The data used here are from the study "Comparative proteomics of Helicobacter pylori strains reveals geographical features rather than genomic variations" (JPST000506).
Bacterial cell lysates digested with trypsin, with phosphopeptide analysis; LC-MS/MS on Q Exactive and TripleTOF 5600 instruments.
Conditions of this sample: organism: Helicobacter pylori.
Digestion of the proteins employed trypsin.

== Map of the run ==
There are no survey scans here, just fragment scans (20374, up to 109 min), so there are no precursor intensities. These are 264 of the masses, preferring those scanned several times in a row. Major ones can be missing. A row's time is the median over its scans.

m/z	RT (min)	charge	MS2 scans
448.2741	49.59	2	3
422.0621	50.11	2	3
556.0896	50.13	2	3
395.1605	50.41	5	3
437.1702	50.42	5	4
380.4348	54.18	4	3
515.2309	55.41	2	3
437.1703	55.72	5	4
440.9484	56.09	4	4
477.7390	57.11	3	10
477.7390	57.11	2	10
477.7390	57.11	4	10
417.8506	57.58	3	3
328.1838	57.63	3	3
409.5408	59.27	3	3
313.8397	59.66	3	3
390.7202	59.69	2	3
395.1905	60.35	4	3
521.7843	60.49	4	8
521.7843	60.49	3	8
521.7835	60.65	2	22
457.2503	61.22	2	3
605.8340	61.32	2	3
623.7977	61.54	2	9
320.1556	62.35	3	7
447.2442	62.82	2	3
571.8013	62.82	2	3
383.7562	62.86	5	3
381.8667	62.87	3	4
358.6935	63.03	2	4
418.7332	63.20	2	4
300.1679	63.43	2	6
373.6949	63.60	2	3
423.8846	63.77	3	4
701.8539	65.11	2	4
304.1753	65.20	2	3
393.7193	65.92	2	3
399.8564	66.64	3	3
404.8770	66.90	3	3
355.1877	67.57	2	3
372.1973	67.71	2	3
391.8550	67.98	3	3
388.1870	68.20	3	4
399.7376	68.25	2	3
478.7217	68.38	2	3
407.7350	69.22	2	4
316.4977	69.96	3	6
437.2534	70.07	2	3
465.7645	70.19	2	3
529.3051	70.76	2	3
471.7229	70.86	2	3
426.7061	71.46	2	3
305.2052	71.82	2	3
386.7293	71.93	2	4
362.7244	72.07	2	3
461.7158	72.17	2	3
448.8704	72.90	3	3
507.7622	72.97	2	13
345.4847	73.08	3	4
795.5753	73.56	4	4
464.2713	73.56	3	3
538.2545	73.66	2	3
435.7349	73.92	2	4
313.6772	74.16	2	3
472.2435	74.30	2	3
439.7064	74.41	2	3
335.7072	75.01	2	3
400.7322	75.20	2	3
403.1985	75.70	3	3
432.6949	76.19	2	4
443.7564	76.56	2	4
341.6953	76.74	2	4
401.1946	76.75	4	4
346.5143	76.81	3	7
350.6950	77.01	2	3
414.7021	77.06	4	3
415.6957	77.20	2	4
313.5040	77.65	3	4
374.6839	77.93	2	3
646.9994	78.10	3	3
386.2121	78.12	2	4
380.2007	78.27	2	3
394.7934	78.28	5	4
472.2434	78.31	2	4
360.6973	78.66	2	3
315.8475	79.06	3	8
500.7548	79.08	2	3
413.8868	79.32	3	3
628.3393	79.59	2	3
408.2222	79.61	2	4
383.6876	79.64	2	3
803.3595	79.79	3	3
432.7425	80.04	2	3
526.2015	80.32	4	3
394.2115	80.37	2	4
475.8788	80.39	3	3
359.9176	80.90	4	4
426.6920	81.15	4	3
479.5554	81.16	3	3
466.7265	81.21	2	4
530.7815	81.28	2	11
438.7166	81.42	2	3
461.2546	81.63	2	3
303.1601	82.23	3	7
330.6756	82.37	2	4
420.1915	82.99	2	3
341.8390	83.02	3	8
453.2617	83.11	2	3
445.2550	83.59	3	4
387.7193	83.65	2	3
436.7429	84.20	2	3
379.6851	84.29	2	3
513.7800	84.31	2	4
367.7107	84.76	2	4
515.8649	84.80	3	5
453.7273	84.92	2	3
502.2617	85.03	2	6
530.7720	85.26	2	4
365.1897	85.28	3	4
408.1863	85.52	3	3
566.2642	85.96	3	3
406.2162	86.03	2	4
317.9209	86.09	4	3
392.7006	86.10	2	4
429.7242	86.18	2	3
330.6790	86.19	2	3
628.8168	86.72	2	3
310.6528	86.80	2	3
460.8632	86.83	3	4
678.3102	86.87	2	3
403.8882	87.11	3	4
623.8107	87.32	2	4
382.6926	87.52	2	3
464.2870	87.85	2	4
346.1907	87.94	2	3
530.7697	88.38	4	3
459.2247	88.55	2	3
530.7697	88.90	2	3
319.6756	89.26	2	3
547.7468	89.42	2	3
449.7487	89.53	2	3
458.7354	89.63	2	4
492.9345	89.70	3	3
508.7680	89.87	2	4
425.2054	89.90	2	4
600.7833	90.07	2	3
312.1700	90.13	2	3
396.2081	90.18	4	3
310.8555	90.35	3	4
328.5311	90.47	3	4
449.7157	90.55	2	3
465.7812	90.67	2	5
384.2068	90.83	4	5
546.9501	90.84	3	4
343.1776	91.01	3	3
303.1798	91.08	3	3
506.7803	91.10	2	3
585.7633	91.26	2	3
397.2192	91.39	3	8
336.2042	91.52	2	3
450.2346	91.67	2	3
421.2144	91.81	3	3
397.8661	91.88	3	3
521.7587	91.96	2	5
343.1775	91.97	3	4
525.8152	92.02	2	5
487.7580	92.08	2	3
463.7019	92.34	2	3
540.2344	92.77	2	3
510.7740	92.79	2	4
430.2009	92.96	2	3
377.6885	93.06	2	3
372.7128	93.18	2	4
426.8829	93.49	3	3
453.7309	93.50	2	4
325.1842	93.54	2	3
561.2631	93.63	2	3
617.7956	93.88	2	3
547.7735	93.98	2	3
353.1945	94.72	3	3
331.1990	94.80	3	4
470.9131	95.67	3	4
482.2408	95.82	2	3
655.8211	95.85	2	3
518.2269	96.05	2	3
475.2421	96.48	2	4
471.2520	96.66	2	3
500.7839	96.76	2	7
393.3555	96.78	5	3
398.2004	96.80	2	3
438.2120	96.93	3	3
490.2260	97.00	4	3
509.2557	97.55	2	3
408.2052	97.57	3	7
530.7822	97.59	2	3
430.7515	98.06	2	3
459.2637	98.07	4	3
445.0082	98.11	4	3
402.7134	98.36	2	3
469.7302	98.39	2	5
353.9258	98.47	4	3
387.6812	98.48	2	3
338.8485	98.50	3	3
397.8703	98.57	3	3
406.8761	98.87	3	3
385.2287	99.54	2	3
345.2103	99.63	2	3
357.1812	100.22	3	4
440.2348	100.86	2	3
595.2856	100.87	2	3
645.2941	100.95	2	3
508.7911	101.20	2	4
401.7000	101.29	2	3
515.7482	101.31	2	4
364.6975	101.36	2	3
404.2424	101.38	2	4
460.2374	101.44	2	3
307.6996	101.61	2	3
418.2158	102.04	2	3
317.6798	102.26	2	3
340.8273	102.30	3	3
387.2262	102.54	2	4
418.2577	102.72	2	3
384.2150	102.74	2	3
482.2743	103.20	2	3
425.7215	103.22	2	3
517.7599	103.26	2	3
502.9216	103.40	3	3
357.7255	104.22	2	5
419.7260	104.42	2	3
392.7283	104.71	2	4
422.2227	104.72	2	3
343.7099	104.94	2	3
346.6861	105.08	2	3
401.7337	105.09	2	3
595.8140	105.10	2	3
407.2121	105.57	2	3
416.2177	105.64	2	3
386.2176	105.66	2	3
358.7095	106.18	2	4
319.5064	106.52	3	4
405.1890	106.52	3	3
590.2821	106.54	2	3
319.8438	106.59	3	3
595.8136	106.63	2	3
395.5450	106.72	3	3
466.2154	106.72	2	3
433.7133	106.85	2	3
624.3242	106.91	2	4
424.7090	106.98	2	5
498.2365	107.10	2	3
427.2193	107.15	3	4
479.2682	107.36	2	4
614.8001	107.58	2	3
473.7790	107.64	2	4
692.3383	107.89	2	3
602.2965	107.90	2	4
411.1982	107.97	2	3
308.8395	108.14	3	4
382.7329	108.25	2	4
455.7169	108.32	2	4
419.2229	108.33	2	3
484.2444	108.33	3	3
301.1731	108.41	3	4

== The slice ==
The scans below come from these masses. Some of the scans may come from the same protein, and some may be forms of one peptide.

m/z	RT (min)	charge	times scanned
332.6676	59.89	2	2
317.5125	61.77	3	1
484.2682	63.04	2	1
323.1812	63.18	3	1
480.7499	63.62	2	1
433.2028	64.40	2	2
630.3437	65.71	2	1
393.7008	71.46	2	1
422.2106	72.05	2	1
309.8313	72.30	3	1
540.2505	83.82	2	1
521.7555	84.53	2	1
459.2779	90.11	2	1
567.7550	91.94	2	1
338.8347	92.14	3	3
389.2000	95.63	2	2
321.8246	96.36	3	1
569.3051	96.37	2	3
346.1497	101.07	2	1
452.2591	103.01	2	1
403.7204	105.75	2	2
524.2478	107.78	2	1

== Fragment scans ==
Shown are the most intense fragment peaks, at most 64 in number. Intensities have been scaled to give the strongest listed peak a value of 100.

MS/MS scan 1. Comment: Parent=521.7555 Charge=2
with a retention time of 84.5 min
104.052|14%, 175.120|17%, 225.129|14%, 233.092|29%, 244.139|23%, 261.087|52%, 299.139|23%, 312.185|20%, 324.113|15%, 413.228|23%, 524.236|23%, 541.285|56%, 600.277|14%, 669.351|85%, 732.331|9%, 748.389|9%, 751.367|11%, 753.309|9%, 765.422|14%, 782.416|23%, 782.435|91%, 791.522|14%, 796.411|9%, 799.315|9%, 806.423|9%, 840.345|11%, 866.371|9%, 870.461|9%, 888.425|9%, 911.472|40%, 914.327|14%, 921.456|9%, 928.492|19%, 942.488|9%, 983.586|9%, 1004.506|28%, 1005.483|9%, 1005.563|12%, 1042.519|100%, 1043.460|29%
Ranking:
1. MEIQQTHR - 50%
2. MELQQTHR - 50%
Leucine and isoleucine cannot be told apart here.
From: Vacuolating cytotoxin autotransporter (vacA, A0A286P1C3)
Matched peaks (top candidate):
104.052 → immonium M
175.120 → y1
233.092 → a2
261.087 → b2
413.228 → y3
541.285 → y4
669.351 → y5
782.435 → y6
911.472 → y7
1042.519 → parent

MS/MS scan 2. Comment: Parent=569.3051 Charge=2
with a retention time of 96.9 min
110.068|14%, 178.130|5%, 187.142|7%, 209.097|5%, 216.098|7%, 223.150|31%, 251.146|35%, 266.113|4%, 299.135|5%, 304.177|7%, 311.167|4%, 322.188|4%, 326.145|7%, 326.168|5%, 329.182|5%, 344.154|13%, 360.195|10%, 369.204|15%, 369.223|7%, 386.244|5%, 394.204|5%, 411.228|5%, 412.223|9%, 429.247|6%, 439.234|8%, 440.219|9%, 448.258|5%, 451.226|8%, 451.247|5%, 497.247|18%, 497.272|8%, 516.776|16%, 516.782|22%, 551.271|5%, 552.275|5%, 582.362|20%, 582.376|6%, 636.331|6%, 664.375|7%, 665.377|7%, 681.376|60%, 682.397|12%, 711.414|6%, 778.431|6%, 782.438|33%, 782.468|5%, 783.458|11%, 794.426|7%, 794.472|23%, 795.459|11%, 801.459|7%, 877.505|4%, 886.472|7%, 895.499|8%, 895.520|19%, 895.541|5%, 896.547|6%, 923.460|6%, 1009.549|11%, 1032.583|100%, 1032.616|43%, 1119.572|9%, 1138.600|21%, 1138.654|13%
Ranking:
1. GANTLIAHQGR - 99%
From: Bifunctional NAD(P)H-hydrate repair enzyme (nnrE, A0A438ZHD4)
Matched peaks:
322.188 → int. IAH
326.145 → b4-H2O
329.182 → int. NTL
344.154 → b4
360.195 → y3
439.234 → b5-H2O
440.219 → b5-NH3
448.258 → y8++
551.271 → y5-NH3
681.376 → y6
778.431 → b8
794.472 → y7
877.505 → y8-H2O
895.520 → y8
1009.549 → y9

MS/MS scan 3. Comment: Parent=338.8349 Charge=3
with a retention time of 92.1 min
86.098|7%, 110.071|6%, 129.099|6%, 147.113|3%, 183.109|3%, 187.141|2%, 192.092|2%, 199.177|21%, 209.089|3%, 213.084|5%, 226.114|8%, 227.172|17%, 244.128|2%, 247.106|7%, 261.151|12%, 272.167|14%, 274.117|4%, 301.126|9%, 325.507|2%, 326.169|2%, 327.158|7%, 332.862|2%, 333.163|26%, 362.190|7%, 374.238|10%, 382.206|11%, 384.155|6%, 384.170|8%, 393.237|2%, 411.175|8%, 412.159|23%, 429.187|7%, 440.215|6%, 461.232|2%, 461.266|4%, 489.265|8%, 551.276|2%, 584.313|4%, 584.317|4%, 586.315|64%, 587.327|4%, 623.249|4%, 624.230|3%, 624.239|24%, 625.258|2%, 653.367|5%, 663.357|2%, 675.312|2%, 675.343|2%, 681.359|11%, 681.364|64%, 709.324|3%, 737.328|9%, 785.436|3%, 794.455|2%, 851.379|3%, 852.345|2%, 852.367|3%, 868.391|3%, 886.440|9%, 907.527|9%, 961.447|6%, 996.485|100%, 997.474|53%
Ranking:
1. QYHPDLNK - 99%
From: DnaJ domain-containing protein (HG562_02360, A0AAE7P6F6)
Matched peaks:
86.098 → immonium L/I
110.071 → immonium H
147.113 → y1
244.128 → y2-NH3
261.151 → y2
274.117 → b2-H2O
326.169 → int. PDL
333.163 → parent-NH3+++
362.190 → y6++
374.238 → y3
411.175 → b3-H2O
412.159 → b3-NH3
429.187 → b3
440.215 → int. PDLN
489.265 → y4
586.315 → y5
623.249 → b5-H2O
624.239 → b5-NH3
737.328 → b6-NH3
868.391 → b7
886.440 → y7

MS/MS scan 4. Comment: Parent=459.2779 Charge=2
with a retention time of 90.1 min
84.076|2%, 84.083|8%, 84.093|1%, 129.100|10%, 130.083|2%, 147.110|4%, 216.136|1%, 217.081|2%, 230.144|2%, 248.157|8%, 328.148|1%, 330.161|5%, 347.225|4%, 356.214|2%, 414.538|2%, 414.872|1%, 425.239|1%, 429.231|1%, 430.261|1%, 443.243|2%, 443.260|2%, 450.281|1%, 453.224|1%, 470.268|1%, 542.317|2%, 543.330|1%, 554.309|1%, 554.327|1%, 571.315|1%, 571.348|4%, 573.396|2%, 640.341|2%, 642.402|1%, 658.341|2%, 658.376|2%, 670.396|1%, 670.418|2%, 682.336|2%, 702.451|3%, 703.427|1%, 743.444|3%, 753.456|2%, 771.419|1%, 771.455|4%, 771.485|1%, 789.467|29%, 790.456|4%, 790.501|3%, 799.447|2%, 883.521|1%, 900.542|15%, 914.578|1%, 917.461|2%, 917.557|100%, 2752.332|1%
Ranking:
1. KSEILVTK - 90%
From: Putative biopolymer transport protein ExbB-like 2 (HP_1445, O25986) (or a close relative)
Matched peaks:
129.100 → y1-H2O
147.110 → y1
216.136 → b2
248.157 → y2
328.148 → b3-NH3
347.225 → y3
356.214 → int. EIL
450.281 → parent-H2O++
554.327 → b5-NH3
571.348 → b5
573.396 → y5
670.418 → b6
702.451 → y6
753.456 → b7-H2O
771.455 → b7
789.467 → y7
917.557 → parent

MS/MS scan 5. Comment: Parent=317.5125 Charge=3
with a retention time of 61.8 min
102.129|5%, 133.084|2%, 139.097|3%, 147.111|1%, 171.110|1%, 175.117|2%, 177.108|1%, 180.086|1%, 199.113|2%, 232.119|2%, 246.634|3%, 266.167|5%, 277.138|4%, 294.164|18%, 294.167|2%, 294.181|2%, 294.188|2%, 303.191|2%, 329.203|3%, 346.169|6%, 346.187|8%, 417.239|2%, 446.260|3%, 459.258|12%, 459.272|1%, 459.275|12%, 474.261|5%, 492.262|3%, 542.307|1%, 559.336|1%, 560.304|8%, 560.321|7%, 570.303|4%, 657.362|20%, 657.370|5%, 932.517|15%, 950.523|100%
Ranking:
1. RHPTLGNR - 90%
From: Serine acetyltransferase (cysE, P71405)
Matched peaks:
175.117 → y1
246.634 → b4++
277.138 → b2-NH3
294.167 → b2
346.187 → y3
459.272 → y4
474.261 → b4-H2O
492.262 → b4
542.307 → y5-H2O
560.321 → y5
657.370 → y6
950.523 → parent

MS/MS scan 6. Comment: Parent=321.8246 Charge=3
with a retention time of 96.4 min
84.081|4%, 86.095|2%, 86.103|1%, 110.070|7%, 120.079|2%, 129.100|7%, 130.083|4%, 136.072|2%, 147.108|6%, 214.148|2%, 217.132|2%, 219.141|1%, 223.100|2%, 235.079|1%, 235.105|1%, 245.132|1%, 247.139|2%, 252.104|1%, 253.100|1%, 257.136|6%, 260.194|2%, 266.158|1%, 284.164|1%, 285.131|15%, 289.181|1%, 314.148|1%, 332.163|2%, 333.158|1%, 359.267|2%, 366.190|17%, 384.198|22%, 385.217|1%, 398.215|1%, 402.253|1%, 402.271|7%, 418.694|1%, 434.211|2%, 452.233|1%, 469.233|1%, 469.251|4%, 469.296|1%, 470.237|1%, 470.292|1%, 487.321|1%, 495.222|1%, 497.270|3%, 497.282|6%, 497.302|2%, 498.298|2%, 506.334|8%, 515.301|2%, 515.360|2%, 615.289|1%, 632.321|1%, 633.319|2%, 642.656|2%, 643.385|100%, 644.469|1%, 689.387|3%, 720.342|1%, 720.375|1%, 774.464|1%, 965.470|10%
Ranking:
1. PFSYANHK - 55%
2. something else - 45%
From: Histidine--tRNA ligase (hisS, P56455), if the peptide is right
Matched peaks:
84.081 → immonium K-NH3
110.070 → immonium H
120.079 → immonium F
217.132 → a2
245.132 → b2
314.148 → b3-H2O
332.163 → b3
398.215 → y3
452.233 → y4-NH3
469.251 → y4
495.222 → b4
615.289 → y5-NH3
632.321 → y5

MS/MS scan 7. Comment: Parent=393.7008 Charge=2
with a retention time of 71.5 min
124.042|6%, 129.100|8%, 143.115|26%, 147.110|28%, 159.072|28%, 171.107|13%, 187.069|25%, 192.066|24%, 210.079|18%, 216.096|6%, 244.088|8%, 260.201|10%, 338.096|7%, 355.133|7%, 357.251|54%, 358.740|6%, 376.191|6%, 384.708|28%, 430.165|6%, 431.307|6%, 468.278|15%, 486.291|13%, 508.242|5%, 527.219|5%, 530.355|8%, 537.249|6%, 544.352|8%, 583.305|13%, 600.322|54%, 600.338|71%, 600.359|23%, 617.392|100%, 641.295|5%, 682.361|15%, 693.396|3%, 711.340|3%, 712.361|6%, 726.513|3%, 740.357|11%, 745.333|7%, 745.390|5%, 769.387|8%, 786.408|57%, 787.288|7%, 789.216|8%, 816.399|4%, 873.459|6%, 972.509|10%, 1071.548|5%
Ranking:
1. GENEPLK - 98%
From: a variant or close relative of Acetyl-coenzyme A synthetase (acsA, O25686)
Matched peaks:
147.110 → y1
187.069 → b2
260.201 → y2
357.251 → y3
430.165 → b4
468.278 → y4-H2O
486.291 → y4
527.219 → b5
583.305 → y5-NH3
600.338 → y5
712.361 → y6-NH3

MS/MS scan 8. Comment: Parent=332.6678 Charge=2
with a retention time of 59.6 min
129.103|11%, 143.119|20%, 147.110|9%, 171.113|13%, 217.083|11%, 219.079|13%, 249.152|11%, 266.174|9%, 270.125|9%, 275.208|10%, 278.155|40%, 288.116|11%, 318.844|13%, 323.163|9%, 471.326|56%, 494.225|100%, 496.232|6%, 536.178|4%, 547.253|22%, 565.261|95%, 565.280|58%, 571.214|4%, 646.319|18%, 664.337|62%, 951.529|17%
Ranking: unassigned

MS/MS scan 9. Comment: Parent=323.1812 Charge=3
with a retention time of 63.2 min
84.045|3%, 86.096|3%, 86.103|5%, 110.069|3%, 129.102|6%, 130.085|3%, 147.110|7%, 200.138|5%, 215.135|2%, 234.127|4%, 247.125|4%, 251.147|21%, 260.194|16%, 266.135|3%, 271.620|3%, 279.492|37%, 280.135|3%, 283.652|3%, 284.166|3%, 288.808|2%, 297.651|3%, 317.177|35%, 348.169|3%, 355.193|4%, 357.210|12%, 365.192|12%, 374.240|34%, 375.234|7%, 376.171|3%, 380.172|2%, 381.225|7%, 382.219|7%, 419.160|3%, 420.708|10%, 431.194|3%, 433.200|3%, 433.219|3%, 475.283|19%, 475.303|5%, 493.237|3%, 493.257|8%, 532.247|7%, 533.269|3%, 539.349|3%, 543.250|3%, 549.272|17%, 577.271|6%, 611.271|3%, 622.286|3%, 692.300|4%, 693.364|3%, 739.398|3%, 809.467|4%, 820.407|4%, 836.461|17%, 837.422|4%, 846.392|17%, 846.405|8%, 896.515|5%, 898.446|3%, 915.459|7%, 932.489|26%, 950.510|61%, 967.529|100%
Ranking:
1. LHNQTNLK - 99%
From: Signal recognition particle receptor FtsY (ftsY, Q9ZL80)
Matched peaks:
84.045 → immonium Q-NH3
86.096 → immonium L/I
110.069 → immonium H
129.102 → y1-H2O
130.085 → y1-NH3
147.110 → y1
247.125 → b4++
251.147 → b2
260.194 → y2
297.651 → b5++
317.177 → parent-H2O+++
348.169 → b3-NH3
357.210 → y3-NH3
365.192 → b3
374.240 → y3
475.283 → y4
493.257 → b4
577.271 → b5-NH3
837.422 → y7-NH3
967.529 → parent

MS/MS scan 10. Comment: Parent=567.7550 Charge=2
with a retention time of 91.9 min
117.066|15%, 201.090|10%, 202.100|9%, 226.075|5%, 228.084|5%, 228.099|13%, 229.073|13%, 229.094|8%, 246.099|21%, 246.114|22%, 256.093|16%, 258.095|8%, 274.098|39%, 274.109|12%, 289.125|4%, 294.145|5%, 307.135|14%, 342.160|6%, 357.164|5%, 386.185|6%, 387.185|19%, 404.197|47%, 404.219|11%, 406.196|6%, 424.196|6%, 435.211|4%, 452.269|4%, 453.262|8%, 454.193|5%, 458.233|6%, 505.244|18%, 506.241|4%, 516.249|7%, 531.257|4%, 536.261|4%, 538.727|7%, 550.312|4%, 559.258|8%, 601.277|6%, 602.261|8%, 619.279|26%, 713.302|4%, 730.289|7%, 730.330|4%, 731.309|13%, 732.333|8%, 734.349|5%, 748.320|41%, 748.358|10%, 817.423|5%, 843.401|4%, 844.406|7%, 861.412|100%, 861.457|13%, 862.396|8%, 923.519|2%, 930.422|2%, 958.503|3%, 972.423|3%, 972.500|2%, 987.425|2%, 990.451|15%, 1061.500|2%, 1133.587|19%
Ranking:
1. (cam)-SELENTPC(cam)K - 85%
2. something else - 15%
From: Isoleucine--tRNA ligase (ileS, P56456)
Matched peaks:
117.066 → a1
256.093 → b2-H2O
274.109 → b2
386.185 → y3-H2O
387.185 → b3
404.197 → y3
505.244 → y4
601.277 → y5-H2O
602.261 → y5-NH3
619.279 → y5
713.302 → b6-H2O
730.330 → y6-H2O
731.309 → b6
748.320 → y6
843.401 → y7-H2O
861.412 → y7
972.423 → y8-H2O
990.451 → y8

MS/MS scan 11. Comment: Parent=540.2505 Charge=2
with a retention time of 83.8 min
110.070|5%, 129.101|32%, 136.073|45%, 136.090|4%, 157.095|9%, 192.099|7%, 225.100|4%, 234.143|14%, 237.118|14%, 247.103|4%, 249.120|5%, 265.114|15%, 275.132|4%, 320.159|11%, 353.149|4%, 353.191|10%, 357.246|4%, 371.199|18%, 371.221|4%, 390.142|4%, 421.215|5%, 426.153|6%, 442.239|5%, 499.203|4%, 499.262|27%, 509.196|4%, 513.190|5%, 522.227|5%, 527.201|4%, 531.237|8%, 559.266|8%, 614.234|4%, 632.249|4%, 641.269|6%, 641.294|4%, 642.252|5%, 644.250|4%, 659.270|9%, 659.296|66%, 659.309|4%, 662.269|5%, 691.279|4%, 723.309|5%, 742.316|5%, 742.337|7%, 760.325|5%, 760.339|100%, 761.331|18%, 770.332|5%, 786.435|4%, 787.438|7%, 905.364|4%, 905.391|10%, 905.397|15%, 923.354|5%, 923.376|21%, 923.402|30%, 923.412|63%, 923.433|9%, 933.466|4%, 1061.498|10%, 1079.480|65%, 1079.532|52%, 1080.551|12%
Ranking:
1. GVYTC(cam)GAHSK - 99%
From: Cytosol aminopeptidase (pepA, O25294)
Matched peaks:
110.070 → immonium H
129.101 → a2
136.073 → immonium Y
157.095 → b2
225.100 → int. HS
234.143 → y2
320.159 → b3
353.191 → y3-H2O
371.199 → y3
390.142 → int. TC(cam)GA
421.215 → b4
426.153 → int. C(cam)GAH
442.239 → y4
499.262 → y5
531.237 → parent-H2O++
659.296 → y6
691.279 → b7-H2O
742.337 → y7-H2O
760.339 → y7
905.391 → y8-H2O
923.402 → y8

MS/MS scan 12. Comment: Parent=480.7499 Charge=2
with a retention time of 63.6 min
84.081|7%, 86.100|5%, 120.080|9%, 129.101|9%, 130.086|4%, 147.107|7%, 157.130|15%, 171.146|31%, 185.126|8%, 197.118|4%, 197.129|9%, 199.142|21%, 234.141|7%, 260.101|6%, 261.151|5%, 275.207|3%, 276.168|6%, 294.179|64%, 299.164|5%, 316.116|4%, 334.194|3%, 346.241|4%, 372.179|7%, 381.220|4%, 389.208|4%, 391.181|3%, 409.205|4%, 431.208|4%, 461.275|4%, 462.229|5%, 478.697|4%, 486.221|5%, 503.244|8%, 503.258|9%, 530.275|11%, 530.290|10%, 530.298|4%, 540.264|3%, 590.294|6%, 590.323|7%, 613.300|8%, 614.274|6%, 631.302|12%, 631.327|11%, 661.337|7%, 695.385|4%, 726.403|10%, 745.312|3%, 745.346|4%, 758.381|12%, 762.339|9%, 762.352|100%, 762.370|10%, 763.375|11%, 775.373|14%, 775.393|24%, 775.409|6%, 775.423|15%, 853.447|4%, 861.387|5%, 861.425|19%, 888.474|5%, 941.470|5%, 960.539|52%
Ranking:
1. VVMQNQNK - 95%
From: Protein translocase subunit SecY (secY, Q9ZJS9)
Matched peaks:
84.081 → immonium K-NH3
129.101 → y1-H2O
130.086 → y1-NH3
171.146 → a2
199.142 → b2
261.151 → y2
372.179 → y3-NH3
389.208 → y3
431.208 → y7++
486.221 → y4-NH3
503.258 → y4
614.274 → y5-NH3
631.327 → y5
745.312 → y6-NH3
762.352 → y6
861.425 → y7

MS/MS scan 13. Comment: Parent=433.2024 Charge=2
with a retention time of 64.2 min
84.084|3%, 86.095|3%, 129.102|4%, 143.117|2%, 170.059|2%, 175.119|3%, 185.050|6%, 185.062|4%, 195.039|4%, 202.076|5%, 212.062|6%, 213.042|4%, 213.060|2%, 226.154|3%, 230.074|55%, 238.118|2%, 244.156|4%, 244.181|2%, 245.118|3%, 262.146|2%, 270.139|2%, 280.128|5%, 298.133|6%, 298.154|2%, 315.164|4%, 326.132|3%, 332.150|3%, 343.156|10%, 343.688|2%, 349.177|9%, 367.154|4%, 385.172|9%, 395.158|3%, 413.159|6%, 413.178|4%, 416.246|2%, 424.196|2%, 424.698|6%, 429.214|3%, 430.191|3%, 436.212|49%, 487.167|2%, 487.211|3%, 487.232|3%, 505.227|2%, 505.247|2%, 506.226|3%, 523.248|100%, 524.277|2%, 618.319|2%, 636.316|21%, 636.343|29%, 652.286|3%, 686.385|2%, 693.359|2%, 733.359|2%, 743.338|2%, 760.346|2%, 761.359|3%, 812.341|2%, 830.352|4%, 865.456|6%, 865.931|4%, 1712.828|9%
Ranking:
1. DNLSSSSR - 99%
From: Adhesin-binding fucosylated histo-blood group antigen (babB, Q7WV93)
Matched peaks:
86.095 → immonium L/I
175.119 → y1
212.062 → b2-H2O
230.074 → b2
245.118 → y2-NH3
262.146 → y2
315.164 → a3
326.132 → b3-NH3
332.150 → y3-NH3
343.156 → b3
349.177 → y3
413.159 → b4-NH3
424.196 → parent-H2O++
424.698 → parent-NH3++
430.191 → b4
436.212 → y4
505.227 → y5-H2O
506.226 → y5-NH3
523.248 → y5
618.319 → y6-H2O
636.343 → y6
733.359 → y7-NH3

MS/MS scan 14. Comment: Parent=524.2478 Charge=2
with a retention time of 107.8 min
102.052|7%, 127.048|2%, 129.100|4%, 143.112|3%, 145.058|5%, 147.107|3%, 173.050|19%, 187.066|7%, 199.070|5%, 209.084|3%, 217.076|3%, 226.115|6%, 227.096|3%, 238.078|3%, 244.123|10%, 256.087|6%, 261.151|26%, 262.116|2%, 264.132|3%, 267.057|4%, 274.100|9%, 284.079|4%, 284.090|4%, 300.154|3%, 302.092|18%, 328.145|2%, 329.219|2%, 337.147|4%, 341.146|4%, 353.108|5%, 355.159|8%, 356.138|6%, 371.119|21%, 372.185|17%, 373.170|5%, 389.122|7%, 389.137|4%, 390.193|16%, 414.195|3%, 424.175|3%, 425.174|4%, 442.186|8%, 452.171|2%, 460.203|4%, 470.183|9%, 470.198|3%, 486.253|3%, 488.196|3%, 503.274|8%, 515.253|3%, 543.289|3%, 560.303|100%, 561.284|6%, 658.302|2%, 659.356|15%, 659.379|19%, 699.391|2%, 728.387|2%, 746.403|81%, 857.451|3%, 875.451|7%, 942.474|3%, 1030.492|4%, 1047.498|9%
Ranking:
1. DGESVGIENK - 50%
2. DGESVGLENK - 50%
Leucine and isoleucine cannot be told apart here.
From: Nickel-dependent hydrogenase large subunit (HG562_03740, A0AAE7P6V7)
Matched peaks (top candidate):
145.058 → a2
261.151 → y2
274.100 → a3
284.090 → b3-H2O
300.154 → int. GIE
371.119 → b4-H2O
372.185 → y3-H2O
373.170 → y3-NH3
389.137 → b4
390.193 → y3
414.195 → int. GIEN
460.203 → a5
470.183 → b5-H2O
486.253 → y4-NH3
488.196 → b5
503.274 → y4
515.253 → parent-H2O++
560.303 → y5
658.302 → b7
659.379 → y6
728.387 → y7-H2O
746.403 → y7
857.451 → y8-H2O
875.451 → y8
1047.498 → parent

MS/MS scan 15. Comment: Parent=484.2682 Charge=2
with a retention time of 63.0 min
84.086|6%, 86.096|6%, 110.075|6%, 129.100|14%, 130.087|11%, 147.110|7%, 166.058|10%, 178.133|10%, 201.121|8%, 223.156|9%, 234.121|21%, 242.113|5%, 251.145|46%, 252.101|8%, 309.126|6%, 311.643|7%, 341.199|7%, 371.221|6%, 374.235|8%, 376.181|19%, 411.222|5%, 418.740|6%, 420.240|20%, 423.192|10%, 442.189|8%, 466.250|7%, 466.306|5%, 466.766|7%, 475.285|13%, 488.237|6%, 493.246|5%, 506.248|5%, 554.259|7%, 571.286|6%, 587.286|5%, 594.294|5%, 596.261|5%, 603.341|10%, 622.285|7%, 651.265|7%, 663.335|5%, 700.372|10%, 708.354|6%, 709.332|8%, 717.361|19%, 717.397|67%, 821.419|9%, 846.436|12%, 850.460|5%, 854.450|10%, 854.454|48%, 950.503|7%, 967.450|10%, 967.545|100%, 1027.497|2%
Same neutral mass as scan 9, at another charge and at about the same time. The peaks in common include that scan's b2, b4, y1, y3 and y4.
Ranking:
1. LHNQTNLK - 99%
From: Signal recognition particle receptor FtsY (ftsY, Q9ZL80)
Matched peaks:
86.096 → immonium L/I
129.100 → y1-H2O
130.087 → y1-NH3
147.110 → y1
223.156 → a2
251.145 → b2
374.235 → y3
411.222 → b7++
475.285 → y4
493.246 → b4
594.294 → b5
603.341 → y5
700.372 → y6-NH3
708.354 → b6
717.397 → y6
821.419 → b7
854.450 → y7

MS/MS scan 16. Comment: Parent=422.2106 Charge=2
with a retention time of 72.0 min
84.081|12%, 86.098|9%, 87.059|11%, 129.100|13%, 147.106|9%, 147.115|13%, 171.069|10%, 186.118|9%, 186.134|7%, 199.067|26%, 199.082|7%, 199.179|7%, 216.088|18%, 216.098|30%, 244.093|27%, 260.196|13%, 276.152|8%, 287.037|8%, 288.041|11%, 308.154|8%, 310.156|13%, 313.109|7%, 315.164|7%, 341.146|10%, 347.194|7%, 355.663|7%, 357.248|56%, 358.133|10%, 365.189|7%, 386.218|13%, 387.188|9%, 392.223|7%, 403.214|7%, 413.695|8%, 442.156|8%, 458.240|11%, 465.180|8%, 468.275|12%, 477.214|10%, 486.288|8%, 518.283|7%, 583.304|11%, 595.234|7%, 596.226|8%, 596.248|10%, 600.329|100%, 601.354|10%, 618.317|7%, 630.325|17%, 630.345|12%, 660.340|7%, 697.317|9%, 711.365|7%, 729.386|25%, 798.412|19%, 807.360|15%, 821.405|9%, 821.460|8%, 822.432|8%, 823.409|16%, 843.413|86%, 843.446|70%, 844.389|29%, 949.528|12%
Against scan 7, this peptide measures about 57.02 Da heavier. Recurring here: scan 7's y1, y2, y3, y4 and y5. Moved by the same mass: scan 7's b2 to 244.093.
Ranking:
1. (cam)-GENEPLK - 85%
2. something else - 15%
From: a variant or close relative of Acetyl-coenzyme A synthetase (acsA, O25686)
Matched peaks:
84.081 → immonium K-NH3
86.098 → immonium L/I
147.115 → y1
216.098 → a2
244.093 → b2
260.196 → y2
341.146 → int. NEP
357.248 → y3
358.133 → b3
365.189 → y6++
413.695 → parent-NH3++
468.275 → y4-H2O
486.288 → y4
583.304 → y5-NH3
600.329 → y5
697.317 → b6
711.365 → y6-H2O
729.386 → y6
843.413 → parent

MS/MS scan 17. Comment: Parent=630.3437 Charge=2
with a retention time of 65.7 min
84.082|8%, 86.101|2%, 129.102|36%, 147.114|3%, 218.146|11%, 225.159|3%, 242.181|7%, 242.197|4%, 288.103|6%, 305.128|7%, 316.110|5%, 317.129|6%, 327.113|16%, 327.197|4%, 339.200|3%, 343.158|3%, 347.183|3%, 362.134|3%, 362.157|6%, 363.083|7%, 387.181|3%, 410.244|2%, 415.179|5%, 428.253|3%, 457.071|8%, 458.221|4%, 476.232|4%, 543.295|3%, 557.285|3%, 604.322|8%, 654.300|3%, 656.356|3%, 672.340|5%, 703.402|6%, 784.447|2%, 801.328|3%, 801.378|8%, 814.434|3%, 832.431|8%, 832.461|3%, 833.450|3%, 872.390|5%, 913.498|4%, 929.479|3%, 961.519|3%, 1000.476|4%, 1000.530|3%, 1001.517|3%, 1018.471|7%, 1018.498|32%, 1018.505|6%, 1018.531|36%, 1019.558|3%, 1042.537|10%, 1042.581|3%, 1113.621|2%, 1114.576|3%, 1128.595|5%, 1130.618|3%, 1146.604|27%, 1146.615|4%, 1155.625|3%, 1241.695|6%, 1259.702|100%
Ranking:
1. IKGEEVKEEAK - 99%
From: a variant or close relative of Signal recognition particle receptor FtsY (ftsY, Q9ZL80)
Matched peaks:
129.102 → y1-H2O
147.114 → y1
218.146 → y2
225.159 → b2-NH3
242.181 → b2
316.110 → int. GEE
410.244 → b4-H2O
415.179 → int. GEEV
428.253 → b4
458.221 → y4-H2O
476.232 → y4
557.285 → b5
604.322 → y5
656.356 → b6
703.402 → y6
784.447 → b7
814.434 → y7-H2O
832.431 → y7
913.498 → b8
1000.476 → y9-H2O
1018.505 → y9
1042.537 → b9
1128.595 → y10-H2O
1146.604 → y10

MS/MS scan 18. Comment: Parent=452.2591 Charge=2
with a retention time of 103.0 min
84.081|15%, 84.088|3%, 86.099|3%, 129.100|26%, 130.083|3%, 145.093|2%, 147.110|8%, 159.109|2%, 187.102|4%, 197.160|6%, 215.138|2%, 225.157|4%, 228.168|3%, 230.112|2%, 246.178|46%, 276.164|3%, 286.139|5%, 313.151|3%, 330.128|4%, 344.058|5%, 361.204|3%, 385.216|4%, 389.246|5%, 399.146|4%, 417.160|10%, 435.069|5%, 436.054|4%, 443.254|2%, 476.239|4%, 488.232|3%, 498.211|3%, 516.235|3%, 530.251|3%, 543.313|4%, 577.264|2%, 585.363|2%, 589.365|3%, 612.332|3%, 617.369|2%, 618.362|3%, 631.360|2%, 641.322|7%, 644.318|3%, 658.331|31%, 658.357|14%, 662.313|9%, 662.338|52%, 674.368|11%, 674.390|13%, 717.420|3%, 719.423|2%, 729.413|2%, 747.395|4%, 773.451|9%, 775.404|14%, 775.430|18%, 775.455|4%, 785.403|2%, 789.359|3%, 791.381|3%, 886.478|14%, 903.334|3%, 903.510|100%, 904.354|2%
Ranking:
1. KISVDDVK - 99%
From: a variant or close relative of Chaperone protein ClpB (EC547_01705, A0AB37V0S0)
Matched peaks:
84.081 → immonium K-NH3
86.099 → immonium L/I
225.157 → b2-NH3
230.112 → y4-NH3++
246.178 → y2
330.128 → int. VDD
361.204 → y3
417.160 → int. SVDD
443.254 → parent-H2O++
476.239 → y4
543.313 → b5
641.322 → b6-NH3
644.318 → y6-H2O
658.331 → b6
662.338 → y6
775.430 → y7
903.510 → parent

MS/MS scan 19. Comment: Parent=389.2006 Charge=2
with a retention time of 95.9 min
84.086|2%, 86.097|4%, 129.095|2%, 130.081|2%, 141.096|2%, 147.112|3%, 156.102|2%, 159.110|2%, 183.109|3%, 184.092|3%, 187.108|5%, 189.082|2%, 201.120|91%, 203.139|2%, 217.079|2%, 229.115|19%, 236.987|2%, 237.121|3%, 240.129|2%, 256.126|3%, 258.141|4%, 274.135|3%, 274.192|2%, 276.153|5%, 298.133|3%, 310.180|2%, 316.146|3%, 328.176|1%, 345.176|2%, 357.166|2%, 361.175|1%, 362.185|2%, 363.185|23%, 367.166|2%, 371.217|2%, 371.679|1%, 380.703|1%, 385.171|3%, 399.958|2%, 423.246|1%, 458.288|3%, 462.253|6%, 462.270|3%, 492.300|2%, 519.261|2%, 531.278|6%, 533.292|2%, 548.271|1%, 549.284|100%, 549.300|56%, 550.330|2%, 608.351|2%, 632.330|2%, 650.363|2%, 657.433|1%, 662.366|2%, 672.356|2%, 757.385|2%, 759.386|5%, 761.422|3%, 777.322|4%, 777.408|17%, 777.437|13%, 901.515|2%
Ranking:
1. DISVSEK - 99%
From: Isoleucine--tRNA ligase (ileS, P56456)
Matched peaks:
86.097 → immonium L/I
147.112 → y1
159.110 → int. SV-CO
187.108 → int. SV
201.120 → a2
217.079 → int. SE
229.115 → b2
256.126 → int. SVS-H2O
258.141 → y2-H2O
274.135 → int. SVS
276.153 → y2
316.146 → b3
345.176 → y3-H2O
363.185 → y3
462.253 → y4
531.278 → y5-H2O
549.284 → y5
662.366 → y6

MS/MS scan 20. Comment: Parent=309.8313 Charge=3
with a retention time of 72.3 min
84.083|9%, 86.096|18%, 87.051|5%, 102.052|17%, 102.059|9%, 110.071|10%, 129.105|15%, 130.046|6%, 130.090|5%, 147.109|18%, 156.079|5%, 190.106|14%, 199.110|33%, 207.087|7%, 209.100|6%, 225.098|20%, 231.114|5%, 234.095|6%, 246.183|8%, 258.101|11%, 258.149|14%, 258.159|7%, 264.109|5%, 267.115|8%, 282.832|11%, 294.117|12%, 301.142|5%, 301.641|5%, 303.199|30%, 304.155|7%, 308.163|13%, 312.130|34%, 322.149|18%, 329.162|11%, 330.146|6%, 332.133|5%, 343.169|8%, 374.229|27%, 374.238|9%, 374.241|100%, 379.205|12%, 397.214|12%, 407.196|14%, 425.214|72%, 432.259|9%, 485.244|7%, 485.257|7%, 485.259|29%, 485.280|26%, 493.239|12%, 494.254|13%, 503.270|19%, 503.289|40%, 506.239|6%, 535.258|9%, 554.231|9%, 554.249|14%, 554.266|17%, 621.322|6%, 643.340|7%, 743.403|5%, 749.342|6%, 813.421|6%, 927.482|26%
Ranking:
1. HSSIEAGVK - 99%
From: Outer membrane protein (HGK51_07455, A0ABD7CEN0)
Matched peaks:
86.096 → immonium L/I
110.071 → immonium H
207.087 → b2-H2O
225.098 → b2
246.183 → y2
294.117 → b3-H2O
303.199 → y3
304.155 → parent-NH3+++
312.130 → b3
374.238 → y4
407.196 → b4-H2O
425.214 → b4
485.280 → y5-H2O
503.289 → y5
554.249 → b5
927.482 → parent

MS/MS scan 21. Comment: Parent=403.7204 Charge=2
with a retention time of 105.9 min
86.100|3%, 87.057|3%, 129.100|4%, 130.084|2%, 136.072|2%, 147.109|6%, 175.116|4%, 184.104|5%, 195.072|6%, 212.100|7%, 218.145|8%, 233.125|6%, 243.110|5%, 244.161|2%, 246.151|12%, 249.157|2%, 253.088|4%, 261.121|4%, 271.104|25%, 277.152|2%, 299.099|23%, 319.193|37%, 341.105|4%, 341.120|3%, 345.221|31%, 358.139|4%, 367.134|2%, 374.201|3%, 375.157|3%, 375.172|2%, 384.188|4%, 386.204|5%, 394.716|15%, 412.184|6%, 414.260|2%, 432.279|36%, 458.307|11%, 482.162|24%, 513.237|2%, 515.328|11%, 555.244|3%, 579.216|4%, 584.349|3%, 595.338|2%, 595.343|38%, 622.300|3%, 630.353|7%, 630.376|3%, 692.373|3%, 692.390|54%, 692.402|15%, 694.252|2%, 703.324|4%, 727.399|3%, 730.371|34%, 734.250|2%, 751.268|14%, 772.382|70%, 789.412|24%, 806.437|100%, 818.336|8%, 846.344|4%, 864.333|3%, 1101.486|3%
Ranking:
1. NPYITAK - 95%
From: Outer membrane protein (HGK51_07455, A0ABD7CEN0)
Matched peaks:
87.057 → a1
129.100 → y1-H2O
130.084 → y1-NH3
184.104 → a2
195.072 → b2-NH3
212.100 → b2
218.145 → y2
319.193 → y3
358.139 → b3-NH3
375.172 → b3
394.716 → parent-H2O++
432.279 → y4
595.343 → y5
692.402 → y6
806.437 → parent

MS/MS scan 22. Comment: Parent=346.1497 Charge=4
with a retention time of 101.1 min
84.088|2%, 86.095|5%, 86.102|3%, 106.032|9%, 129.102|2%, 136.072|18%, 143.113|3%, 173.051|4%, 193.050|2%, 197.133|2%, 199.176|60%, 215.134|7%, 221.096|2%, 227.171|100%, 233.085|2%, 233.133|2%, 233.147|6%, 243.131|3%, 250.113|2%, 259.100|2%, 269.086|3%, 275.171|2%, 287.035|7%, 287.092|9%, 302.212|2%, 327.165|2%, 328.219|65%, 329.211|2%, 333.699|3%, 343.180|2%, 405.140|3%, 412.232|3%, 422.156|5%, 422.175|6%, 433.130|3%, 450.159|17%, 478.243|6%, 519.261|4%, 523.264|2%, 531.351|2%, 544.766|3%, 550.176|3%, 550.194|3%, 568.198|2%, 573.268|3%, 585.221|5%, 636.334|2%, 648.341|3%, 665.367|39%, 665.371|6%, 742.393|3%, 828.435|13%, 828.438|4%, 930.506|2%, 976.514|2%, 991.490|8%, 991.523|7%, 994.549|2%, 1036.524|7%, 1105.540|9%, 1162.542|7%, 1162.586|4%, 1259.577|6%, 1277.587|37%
Ranking: no confident match

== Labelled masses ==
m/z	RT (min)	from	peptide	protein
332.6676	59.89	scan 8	no label	-
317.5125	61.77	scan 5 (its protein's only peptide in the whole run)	RHPTLGNR	cysE (rests on one peptide)
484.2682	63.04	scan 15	LHNQTNLK	ftsY
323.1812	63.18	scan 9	LHNQTNLK	ftsY
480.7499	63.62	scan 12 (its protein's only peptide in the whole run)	VVMQNQNK	secY (rests on one peptide)
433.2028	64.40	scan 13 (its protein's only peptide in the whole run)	DNLSSSSR	babB (rests on one peptide)
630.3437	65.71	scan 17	IKGEEVKEEAK	a variant or close relative of ftsY
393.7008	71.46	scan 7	GENEPLK	a variant or close relative of acsA
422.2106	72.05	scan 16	(cam)-GENEPLK	a variant or close relative of acsA
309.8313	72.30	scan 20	HSSIEAGVK	Outer membrane protein (A0ABD7CEN0)
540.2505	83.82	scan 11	GVYTC(cam)GAHSK	pepA
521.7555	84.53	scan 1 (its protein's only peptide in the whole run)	MEIQQTHR (I or L uncertain)	vacA (rests on one peptide)
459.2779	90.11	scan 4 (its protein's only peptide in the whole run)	KSEILVTK	HP_1445 (or a close relative) (rests on one peptide)
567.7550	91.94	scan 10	(cam)-SELENTPC(cam)K	ileS
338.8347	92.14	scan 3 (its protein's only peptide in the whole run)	QYHPDLNK	DnaJ domain-containing protein (A0AAE7P6F6) (rests on one peptide)
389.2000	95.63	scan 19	DISVSEK	ileS
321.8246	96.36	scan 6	PFSYANHK (uncertain)	hisS, if the peptide is right
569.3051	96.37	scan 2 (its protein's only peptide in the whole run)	GANTLIAHQGR	nnrE (rests on one peptide)
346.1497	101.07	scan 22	no label	-
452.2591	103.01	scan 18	KISVDDVK	a variant or close relative of Chaperone protein ClpB (A0AB37V0S0)
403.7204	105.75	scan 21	NPYITAK	Outer membrane protein (A0ABD7CEN0)
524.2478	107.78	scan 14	DGESVGIENK (I or L uncertain)	Nickel-dependent hydrogenase large subunit (A0AAE7P6V7)

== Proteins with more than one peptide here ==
- Scans 9, 15 and 17: 2 peptides of Signal recognition particle receptor FtsY (ftsY, Q9ZL80) or of its close relatives.
- Scans 10 and 19: 2 peptides of Isoleucine--tRNA ligase (ileS, P56456). These scans cover residues 802-808 and 903-911 of its 920 residues.
- Scans 20 and 21: 2 peptides of Outer membrane protein (HGK51_07455, A0ABD7CEN0). These scans cover residues 201-209 and 216-222 of its 242 residues.